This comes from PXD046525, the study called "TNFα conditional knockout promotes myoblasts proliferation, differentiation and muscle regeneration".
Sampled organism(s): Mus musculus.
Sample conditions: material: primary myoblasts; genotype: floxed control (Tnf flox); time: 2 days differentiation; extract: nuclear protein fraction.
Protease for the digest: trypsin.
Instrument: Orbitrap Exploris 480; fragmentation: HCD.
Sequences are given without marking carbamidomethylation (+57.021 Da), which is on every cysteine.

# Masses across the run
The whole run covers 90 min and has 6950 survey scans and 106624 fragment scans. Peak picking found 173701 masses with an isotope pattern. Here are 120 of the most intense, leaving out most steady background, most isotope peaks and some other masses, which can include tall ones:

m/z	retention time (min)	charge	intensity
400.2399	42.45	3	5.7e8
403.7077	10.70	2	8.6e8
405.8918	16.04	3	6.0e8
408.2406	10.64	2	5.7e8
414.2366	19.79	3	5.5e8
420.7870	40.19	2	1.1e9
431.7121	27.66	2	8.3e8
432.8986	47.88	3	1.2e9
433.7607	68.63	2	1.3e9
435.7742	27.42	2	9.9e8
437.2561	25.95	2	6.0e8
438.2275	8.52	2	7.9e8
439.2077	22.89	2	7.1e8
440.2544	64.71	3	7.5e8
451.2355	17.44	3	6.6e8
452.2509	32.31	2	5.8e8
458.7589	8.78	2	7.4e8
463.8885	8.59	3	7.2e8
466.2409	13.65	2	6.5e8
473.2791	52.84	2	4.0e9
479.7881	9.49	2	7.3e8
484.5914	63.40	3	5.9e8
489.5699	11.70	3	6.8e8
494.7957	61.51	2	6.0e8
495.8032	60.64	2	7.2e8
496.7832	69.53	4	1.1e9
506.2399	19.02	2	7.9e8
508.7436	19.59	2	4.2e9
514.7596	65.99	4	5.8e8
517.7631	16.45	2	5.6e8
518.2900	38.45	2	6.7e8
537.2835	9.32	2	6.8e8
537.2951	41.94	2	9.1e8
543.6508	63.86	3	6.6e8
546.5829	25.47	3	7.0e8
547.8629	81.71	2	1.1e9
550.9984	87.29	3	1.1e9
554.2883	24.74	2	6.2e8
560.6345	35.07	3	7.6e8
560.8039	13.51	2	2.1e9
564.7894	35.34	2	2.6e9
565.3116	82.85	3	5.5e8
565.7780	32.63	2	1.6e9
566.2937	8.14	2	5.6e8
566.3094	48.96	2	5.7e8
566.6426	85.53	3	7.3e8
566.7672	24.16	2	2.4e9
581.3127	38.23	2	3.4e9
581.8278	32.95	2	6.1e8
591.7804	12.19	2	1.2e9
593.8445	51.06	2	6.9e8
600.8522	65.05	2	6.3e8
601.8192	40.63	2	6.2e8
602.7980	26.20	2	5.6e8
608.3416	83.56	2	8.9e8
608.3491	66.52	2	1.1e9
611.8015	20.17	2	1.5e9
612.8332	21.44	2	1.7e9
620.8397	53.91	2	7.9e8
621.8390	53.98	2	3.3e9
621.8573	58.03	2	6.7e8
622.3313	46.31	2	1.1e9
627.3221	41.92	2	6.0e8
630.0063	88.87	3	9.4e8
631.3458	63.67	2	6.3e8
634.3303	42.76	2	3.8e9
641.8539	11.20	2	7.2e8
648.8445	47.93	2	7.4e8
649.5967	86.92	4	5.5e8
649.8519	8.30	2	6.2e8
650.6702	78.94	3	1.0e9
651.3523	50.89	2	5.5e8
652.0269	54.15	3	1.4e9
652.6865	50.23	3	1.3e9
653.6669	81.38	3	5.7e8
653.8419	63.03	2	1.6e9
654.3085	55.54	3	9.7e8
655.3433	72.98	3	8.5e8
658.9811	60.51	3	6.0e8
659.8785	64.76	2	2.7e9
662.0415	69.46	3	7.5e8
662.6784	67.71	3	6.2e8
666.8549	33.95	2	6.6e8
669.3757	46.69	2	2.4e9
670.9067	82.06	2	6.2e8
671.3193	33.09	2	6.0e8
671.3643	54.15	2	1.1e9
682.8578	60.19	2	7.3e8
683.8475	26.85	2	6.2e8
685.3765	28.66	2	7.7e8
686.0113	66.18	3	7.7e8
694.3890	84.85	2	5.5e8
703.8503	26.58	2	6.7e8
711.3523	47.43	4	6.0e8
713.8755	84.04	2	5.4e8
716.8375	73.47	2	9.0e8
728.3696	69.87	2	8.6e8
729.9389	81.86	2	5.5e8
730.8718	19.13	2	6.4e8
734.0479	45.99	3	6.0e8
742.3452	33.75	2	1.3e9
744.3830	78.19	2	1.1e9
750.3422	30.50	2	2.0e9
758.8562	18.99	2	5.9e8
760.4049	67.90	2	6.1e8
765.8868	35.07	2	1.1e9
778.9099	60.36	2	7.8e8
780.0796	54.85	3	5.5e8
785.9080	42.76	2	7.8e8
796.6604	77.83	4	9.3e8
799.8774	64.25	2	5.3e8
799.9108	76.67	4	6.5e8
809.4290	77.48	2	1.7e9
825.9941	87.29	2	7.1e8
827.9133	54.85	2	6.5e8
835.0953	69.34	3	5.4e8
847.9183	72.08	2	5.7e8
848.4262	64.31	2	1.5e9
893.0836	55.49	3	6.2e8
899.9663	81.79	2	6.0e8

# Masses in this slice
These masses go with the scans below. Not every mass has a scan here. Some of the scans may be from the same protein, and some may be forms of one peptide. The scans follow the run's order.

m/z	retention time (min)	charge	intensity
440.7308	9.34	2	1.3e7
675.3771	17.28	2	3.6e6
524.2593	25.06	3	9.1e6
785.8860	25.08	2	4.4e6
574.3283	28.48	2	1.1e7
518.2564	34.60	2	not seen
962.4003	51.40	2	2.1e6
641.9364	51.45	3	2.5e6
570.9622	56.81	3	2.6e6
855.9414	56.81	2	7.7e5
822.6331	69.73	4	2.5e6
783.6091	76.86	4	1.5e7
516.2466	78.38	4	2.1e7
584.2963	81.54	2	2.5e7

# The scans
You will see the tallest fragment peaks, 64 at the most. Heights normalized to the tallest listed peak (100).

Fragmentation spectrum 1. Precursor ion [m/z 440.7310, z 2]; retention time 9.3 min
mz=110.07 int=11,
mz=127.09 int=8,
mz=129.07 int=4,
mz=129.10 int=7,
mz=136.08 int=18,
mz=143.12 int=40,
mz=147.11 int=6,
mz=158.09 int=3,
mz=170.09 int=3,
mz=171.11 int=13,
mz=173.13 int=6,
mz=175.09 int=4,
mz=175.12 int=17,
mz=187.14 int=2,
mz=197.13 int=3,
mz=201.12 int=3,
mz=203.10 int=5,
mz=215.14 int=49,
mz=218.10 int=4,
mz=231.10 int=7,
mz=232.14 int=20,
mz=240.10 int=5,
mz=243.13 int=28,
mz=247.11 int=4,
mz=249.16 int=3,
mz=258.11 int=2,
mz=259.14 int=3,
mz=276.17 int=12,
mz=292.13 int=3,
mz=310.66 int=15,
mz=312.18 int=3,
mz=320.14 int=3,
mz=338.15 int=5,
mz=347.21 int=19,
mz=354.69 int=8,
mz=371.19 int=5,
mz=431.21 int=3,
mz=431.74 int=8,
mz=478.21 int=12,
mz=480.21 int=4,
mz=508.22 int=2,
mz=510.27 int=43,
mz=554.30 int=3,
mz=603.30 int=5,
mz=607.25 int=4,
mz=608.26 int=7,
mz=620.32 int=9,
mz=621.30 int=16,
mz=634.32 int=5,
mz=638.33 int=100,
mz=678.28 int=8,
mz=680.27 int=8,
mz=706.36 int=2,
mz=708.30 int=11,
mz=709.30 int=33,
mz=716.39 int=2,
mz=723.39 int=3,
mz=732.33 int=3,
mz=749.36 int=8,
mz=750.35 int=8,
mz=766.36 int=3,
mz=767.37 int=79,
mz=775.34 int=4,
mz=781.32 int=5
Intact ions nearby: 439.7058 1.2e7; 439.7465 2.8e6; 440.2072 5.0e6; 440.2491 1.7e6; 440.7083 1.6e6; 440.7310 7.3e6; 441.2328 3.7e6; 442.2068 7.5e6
Peak labels:
136.08 imm Y
158.09 y1-NH3
175.12 y1
215.14 a2
240.10 int EQ-H2O
243.13 b2
258.11 int EQ
259.14 y2-NH3
276.17 y2
292.13 int QY
310.66 y5-H2O++
347.21 y3
371.19 b3
510.27 y4
620.32 y5-H2O
621.30 y5-NH3
638.33 y5
749.36 y6-H2O
750.35 y6-NH3
767.37 y6
Sequences that fit:
- IEQYATR 0.99
Protein: Utrophin (Utrn, E9Q6R7)

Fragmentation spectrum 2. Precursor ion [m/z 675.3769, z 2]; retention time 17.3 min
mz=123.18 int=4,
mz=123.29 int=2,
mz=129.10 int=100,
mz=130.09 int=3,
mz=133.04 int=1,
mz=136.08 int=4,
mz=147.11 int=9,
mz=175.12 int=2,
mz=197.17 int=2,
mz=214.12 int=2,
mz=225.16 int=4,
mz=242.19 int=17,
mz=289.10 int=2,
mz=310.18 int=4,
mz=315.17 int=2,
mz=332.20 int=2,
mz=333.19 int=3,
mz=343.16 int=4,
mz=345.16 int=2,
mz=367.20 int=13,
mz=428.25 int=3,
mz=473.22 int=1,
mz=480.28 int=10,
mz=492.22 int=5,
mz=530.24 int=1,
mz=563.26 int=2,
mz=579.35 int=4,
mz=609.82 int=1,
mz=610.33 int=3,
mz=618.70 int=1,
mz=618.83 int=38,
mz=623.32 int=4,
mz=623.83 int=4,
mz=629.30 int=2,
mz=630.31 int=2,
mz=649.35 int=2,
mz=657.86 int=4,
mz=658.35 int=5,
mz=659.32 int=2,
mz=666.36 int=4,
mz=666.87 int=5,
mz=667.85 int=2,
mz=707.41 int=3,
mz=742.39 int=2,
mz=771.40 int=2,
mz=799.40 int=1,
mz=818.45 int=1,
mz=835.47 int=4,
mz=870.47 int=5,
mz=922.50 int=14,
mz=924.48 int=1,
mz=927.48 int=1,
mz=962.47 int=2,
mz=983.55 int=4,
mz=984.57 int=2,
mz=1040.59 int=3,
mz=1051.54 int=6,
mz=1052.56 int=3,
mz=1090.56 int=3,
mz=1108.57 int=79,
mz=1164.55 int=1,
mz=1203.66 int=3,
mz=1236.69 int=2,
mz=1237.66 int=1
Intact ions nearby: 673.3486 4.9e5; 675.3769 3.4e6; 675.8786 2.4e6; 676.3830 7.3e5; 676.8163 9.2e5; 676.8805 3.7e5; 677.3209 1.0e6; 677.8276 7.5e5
Peak labels:
129.10 y1-H2O
130.09 y1-NH3
136.08 imm Y
147.11 y1
225.16 b2-NH3
242.19 b2
310.18 y2
315.17 int KGE
367.20 y3
428.25 b4
480.28 y4
579.35 y5
609.82 y11-H2O++
618.83 y11++
666.87 prec-NH3++
707.41 y6
771.40 b7
818.45 y7-NH3
835.47 y7
870.47 b8
922.50 y8
983.55 b9
1051.54 y9
1090.56 y10-H2O
1108.57 y10
Sequences that fit:
- LKGESQQVLGYK 0.99
Protein: Utrophin (Utrn, E9Q6R7)

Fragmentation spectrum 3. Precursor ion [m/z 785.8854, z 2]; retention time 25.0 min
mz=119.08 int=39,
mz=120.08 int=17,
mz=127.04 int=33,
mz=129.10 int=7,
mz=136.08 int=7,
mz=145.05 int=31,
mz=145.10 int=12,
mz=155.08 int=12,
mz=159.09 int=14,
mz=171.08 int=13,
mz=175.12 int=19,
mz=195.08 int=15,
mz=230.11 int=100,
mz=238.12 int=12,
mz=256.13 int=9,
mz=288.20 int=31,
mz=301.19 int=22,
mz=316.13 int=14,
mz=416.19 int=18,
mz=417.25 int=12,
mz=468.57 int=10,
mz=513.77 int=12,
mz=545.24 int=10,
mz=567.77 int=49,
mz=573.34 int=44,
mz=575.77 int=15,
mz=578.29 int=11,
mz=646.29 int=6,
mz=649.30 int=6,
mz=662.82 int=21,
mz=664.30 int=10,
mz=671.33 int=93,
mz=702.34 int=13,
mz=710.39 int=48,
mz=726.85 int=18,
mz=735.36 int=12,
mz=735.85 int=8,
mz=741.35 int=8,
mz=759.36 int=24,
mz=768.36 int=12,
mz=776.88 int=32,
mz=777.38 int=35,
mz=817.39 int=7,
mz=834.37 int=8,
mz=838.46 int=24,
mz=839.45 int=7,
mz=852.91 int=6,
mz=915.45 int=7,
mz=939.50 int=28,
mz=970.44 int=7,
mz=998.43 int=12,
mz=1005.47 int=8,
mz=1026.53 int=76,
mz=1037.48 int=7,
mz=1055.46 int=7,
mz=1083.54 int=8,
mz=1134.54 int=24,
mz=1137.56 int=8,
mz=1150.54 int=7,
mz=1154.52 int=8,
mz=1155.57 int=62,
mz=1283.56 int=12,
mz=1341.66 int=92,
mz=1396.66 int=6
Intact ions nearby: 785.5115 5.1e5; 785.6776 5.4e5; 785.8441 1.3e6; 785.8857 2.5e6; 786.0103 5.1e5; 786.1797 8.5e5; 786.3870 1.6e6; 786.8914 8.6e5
Peak labels:
159.09 imm W
175.12 y1
230.11 b2
288.20 y2
316.13 int WE
416.19 b3
417.25 y3
513.77 y9++
545.24 b4
573.34 y5
578.29 y10++
662.82 y11-NH3++
671.33 y11++
710.39 y6
726.85 y12-NH3++
735.36 y12++
776.88 prec-H2O++
777.38 prec-NH3++
838.46 y7
939.50 y8
970.44 a8
998.43 b8
1026.53 y9
1055.46 b9
1137.56 y10-H2O
1154.52 b10
1155.57 y10
1283.56 b11
1341.66 y11
1396.66 b12
Sequences that fit:
- TQWESTQHGVELR 0.99
Protein: Utrophin (Utrn, E9Q6R7)

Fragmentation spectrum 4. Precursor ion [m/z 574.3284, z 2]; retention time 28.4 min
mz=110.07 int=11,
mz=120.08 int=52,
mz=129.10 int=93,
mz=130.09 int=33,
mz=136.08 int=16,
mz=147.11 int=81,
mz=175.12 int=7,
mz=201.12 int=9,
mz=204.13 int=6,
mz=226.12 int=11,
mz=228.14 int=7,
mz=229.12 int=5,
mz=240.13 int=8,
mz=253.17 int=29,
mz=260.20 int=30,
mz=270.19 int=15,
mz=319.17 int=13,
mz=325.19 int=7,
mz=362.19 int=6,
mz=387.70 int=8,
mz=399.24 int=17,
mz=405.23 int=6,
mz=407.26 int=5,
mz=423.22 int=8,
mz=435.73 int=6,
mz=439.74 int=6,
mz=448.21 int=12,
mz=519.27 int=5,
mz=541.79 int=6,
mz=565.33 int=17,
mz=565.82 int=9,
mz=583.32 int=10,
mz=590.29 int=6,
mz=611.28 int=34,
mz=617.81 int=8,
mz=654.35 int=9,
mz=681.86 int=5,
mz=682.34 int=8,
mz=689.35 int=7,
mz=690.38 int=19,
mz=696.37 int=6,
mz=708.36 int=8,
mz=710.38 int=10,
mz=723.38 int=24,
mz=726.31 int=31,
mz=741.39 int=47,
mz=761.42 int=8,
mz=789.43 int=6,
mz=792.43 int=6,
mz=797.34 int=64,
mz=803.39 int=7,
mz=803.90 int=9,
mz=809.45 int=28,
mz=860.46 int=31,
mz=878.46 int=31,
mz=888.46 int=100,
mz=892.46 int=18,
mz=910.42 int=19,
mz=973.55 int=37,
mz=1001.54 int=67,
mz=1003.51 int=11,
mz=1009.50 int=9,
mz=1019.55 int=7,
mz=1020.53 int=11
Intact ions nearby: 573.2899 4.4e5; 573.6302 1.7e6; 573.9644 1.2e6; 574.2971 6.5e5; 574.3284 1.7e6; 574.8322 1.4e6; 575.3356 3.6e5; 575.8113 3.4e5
Peak labels:
120.08 imm F
129.10 y1-H2O
130.09 y1-NH3
147.11 y1
253.17 b2-NH3
260.20 y2
270.19 b2
362.19 b7-H2O++
407.26 y3
435.73 b8-H2O++
439.74 y8++
565.33 y5
565.82 prec-NH3++
583.32 b5
654.35 b6
723.38 b7-H2O
741.39 b7
860.46 a8
878.46 y8
888.46 b8
973.55 a9
1001.54 b9
Sequences that fit:
- LRPSEASFLK 0.99
Protein: Utrophin (Utrn, E9Q6R7)

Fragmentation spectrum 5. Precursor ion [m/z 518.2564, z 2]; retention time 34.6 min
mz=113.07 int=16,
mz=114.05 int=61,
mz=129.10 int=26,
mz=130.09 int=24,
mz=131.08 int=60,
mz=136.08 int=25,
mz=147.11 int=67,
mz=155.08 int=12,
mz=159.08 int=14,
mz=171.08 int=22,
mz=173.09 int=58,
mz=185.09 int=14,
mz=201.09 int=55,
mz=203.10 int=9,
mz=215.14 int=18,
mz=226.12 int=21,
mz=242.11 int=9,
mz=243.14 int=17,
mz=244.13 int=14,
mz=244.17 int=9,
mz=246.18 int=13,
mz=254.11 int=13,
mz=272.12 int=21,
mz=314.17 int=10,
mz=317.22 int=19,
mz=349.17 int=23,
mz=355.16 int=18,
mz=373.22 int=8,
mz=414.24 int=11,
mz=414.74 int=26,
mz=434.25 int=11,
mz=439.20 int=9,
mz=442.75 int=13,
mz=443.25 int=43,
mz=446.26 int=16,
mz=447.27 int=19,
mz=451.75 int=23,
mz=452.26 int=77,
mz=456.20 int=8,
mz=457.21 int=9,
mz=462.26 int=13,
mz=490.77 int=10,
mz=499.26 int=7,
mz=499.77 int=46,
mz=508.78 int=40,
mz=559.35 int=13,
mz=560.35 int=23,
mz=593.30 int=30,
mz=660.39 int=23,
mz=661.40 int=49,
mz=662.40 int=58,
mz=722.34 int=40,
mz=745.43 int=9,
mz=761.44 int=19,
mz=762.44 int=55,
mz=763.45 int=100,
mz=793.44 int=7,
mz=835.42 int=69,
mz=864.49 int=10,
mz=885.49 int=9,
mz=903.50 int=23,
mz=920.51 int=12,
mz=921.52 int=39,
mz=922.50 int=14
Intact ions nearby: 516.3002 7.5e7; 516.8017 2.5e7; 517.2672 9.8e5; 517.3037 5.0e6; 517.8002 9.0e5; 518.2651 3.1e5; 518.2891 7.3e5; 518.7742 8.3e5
Peak labels:
129.10 y1-H2O
130.09 y1-NH3
147.11 y1
173.09 a2
201.09 b2
244.13 y2-H2O
314.17 b3
349.17 y3
462.26 y4
593.30 y5
722.34 y6
835.42 y7
Sequences that fit:
- AELEMLSDK 0.99
Protein: Utrophin (Utrn, E9Q6R7)

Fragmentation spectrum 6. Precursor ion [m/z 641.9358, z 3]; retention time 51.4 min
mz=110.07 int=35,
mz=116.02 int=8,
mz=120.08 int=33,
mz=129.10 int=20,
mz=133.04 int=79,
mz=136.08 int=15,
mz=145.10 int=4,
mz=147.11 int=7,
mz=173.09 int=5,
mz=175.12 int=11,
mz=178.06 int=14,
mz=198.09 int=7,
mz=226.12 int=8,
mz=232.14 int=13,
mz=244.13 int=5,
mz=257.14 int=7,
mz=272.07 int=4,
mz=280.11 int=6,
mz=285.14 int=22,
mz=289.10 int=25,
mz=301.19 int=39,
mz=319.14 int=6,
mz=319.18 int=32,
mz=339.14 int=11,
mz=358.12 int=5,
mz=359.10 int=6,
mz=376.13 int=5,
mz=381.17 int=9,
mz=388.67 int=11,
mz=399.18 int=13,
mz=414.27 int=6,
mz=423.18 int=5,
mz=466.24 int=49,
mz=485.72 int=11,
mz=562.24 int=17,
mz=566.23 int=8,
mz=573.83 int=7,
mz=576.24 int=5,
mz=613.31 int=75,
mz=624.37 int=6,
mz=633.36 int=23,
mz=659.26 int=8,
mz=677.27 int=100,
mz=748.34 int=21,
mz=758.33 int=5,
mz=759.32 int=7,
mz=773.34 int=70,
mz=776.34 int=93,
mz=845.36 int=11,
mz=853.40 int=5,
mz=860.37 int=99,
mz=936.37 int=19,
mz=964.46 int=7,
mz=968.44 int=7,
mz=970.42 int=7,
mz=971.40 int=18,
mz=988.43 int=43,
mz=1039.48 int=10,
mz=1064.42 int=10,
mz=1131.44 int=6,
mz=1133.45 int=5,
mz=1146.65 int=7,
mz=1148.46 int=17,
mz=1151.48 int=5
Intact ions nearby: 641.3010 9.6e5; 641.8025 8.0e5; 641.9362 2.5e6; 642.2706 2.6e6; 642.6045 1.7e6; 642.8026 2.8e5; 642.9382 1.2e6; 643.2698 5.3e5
Peak labels:
110.07 imm H
120.08 imm F
133.04 imm C(cam)
136.08 imm Y
175.12 y1
232.14 y2
257.14 a2
285.14 b2
289.10 int CQ
339.14 b5++
358.12 int CQS-H2O
376.13 int CQS
381.17 b3-H2O
388.67 b6++
399.18 b3
466.24 y4
485.72 y8-H2O++
562.24 b4
566.23 y9-NH3++
613.31 y5
659.26 b5-H2O
677.27 b5
748.34 a6
758.33 b6-H2O
773.34 y6
776.34 b6
860.37 y7
936.37 b7
970.42 y8-H2O
971.40 y8-NH3
988.43 y8
1064.42 b8
1131.44 y9-NH3
1133.45 b9-H2O
1148.46 y9
Sequences that fit:
- HFNYDVCQSCFFSGR 0.99
Protein: Utrophin (Utrn, E9Q6R7)

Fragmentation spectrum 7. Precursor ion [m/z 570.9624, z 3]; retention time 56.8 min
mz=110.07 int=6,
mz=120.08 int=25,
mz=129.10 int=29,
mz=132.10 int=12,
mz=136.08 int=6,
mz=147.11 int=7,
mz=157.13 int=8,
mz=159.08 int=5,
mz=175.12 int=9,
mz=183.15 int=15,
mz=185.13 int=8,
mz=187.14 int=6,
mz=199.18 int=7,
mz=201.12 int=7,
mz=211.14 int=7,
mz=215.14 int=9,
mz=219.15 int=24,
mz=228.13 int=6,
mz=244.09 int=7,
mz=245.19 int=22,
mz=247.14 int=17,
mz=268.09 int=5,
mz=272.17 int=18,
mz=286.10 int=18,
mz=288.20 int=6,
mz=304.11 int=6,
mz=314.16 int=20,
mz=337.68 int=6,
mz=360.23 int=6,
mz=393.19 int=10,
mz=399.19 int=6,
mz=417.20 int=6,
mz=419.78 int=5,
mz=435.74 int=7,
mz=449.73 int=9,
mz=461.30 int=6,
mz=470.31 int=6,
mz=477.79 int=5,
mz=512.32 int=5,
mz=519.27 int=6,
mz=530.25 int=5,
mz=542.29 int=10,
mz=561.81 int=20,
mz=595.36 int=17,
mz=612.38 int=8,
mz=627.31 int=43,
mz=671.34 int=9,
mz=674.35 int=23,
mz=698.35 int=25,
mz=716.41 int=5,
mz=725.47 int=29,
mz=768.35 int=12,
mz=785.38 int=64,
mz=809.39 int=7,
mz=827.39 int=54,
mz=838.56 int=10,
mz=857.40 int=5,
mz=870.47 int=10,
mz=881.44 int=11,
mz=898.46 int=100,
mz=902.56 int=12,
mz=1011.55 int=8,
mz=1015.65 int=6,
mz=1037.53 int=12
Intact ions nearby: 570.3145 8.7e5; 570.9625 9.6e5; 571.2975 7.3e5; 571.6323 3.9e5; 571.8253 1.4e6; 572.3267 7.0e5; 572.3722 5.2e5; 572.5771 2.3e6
Peak labels:
120.08 imm F
175.12 y1
219.15 a2
247.14 b2
272.17 y2
314.16 y5++
360.23 b3
519.27 y9++
530.25 y4
627.31 y5
674.35 b6
698.35 y6
809.39 y7-H2O
827.39 y7
1037.53 y9
Sequences that fit:
- VFLADQPIEAPEEPR 0.99
Protein: Utrophin (Utrn, E9Q6R7)

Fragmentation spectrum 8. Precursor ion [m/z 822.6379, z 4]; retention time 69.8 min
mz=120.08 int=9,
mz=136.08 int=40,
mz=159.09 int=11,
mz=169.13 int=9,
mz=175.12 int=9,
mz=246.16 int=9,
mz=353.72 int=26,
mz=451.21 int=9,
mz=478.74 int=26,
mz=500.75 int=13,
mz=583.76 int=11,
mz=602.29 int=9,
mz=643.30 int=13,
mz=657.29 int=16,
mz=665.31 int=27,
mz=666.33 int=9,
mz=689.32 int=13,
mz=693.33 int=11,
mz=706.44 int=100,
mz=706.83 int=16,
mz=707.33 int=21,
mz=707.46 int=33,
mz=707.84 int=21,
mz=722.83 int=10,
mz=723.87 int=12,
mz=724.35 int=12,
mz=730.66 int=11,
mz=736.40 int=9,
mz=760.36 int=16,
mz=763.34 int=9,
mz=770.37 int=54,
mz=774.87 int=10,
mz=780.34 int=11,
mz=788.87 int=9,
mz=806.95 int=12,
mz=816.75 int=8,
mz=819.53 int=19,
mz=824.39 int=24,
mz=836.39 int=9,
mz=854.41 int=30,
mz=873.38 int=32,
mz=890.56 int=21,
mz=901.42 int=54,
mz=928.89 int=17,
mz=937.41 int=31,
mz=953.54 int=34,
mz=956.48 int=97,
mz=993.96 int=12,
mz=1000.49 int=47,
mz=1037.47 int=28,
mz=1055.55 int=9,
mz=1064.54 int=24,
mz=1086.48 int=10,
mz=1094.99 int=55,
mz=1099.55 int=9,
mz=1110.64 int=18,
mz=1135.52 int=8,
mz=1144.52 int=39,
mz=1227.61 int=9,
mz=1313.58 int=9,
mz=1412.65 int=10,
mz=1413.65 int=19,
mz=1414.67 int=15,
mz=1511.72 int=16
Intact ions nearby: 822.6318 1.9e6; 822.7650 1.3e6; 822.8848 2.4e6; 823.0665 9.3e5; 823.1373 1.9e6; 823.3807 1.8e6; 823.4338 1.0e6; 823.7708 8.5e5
Peak labels:
159.09 imm W
175.12 y1
451.21 b7++
500.75 b8++
665.31 y10++
722.83 y11++
760.36 y6-H2O
763.34 y18+++
770.37 b6
780.34 y12++
873.38 y13++
901.42 b7
928.89 y14-NH3++
937.41 y14++
993.96 y15++
1000.49 b8
1037.47 y16++
1086.48 y17-NH3++
1094.99 y17++
1099.55 b9
1135.52 y18-H2O++
1144.52 y18++
Sequences that fit:
- RQQLEDMVVDSLQWDDHREETEELMR 0.90
Protein: Utrophin (Utrn, E9Q6R7)
Likely also present: FNEEHIPDSPFVVPVASPSGDAR (3+, m/z 823.07): y2 246.16, y6 602.29, y7 689.32, y10 956.48, y11 1055.55, b11 1313.58, b12 1412.65, b13 1511.72

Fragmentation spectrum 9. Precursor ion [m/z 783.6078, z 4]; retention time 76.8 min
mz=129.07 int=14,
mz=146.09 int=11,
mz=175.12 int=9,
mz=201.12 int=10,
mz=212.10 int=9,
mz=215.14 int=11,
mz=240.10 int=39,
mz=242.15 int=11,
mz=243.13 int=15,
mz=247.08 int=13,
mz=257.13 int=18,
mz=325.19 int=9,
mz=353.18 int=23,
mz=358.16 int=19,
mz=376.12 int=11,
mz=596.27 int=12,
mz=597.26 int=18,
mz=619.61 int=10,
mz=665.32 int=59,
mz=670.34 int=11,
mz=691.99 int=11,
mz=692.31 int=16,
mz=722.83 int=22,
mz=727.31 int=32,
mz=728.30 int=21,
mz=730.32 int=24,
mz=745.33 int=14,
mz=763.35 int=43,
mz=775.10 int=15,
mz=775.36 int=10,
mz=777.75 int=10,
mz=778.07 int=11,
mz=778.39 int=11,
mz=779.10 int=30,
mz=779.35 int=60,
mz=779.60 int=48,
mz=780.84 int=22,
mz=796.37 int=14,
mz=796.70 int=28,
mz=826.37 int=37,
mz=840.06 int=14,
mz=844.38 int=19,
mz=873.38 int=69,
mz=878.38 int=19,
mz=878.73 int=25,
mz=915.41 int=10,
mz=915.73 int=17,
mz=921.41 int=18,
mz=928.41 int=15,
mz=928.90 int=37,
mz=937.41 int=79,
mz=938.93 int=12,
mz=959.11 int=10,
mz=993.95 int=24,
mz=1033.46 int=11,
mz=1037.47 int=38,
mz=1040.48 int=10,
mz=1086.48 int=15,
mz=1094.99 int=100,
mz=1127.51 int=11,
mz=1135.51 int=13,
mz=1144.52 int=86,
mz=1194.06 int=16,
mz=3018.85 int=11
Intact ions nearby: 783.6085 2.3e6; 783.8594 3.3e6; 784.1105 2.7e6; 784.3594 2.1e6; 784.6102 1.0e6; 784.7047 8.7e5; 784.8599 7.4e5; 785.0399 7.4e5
Against scan 8, this peptide measures about 156.12 Da lighter. Recurring here: that scan's y11++, y13++, y14++, y15++, y16++, y17++, y18++ and y18+++. Shifted by that mass: that scan's b8 to 844.38 (b7 here).
Peak labels:
175.12 y1
201.12 int SL
215.14 int LE-CO
240.10 b2-NH3
242.15 int QL
243.13 int LE
247.08 int DM
257.13 b2
353.18 b3-NH3
358.16 int LED
376.12 int EDM
596.27 b5-H2O
597.26 b5-NH3
665.32 y10++
691.99 y16+++
722.83 y11++
727.31 b6-H2O
728.30 b6-NH3
730.32 y17+++
745.33 b6
763.35 y18+++
778.39 y6
779.10 prec-H2O++++
779.35 prec-NH3++++
779.60 prec-NH3++++ isotope
796.37 y19+++
796.70 y19+++ isotope
826.37 b7-H2O
840.06 y20+++
844.38 b7
873.38 y13++
878.38 y21+++
921.41 y22+++
928.41 y14-H2O++
928.90 y14-NH3++
937.41 y14++
959.11 y23+++
993.95 y15++
1037.47 y16++
1040.48 b9-H2O
1086.48 y17-NH3++
1094.99 y17++
1127.51 b10-H2O
1135.51 y18-H2O++
1144.52 y18++
1194.06 y19++
Sequences that fit:
- QQLEDMVVDSLQWDDHREETEELMR 0.99
Protein: Utrophin (Utrn, E9Q6R7)

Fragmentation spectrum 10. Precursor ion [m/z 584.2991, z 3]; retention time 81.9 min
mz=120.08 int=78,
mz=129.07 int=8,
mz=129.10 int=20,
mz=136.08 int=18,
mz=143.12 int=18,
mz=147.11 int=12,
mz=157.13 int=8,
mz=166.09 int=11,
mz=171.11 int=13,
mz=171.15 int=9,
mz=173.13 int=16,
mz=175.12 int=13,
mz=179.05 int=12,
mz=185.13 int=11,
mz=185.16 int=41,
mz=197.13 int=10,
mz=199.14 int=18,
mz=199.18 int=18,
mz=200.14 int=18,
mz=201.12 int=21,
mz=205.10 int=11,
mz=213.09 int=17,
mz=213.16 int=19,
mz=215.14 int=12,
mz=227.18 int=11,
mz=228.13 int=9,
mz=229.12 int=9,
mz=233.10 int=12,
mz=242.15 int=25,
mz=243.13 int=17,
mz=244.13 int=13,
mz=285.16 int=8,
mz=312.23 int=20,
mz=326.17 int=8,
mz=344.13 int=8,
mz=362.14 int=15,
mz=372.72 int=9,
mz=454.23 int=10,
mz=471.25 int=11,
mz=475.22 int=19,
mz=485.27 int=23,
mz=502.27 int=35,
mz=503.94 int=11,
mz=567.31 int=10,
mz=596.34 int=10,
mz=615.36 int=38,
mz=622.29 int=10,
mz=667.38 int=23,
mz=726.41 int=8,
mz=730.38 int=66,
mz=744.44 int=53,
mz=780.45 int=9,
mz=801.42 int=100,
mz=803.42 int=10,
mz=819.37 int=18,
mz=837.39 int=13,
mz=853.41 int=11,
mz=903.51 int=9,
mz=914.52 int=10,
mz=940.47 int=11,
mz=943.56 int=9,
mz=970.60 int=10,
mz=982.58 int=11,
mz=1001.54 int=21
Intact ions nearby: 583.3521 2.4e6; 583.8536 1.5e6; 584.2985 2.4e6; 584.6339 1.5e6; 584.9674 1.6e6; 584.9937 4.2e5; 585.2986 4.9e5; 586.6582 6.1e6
Peak labels:
120.08 imm F
175.12 y1
205.10 a2
233.10 b2
344.13 b3-H2O
362.14 b3
475.22 b4
502.27 y4
615.36 y5
622.29 b5
730.38 y6
801.42 y7
819.37 b7-H2O
837.39 b7
1001.54 y9
Sequences that fit:
- MTELFQSLADLNNVR 0.99
Protein: Utrophin (Utrn, E9Q6R7)

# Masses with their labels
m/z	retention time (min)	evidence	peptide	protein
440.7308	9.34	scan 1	IEQYATR	Utrn
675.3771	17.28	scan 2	LKGESQQVLGYK	Utrn
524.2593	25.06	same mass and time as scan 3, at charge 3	TQWESTQHGVELR	Utrn
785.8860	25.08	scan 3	TQWESTQHGVELR	Utrn
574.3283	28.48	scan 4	LRPSEASFLK	Utrn
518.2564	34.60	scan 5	AELEMLSDK	Utrn
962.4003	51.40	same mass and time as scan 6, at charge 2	HFNYDVCQSCFFSGR	Utrn
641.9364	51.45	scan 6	HFNYDVCQSCFFSGR	Utrn
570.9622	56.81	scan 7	VFLADQPIEAPEEPR	Utrn
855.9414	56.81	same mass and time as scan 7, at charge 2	VFLADQPIEAPEEPR	Utrn
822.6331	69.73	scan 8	RQQLEDMVVDSLQWDDHREETEELMR	Utrn
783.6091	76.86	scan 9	QQLEDMVVDSLQWDDHREETEELMR	Utrn
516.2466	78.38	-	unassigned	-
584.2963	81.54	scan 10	MTELFQSLADLNNVR	Utrn

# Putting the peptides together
- Scans 1, 2, 3, 4, 5, 6, 7, 8, 9 and 10: 10 peptides of Utrophin (Utrn, E9Q6R7). These scans cover residues 2046-2055, 2079-2090, 2142-2150, 2313-2351, 2623-2637, 2843-2857, 3086-3100 and 3192-3198 of its 3430 residues.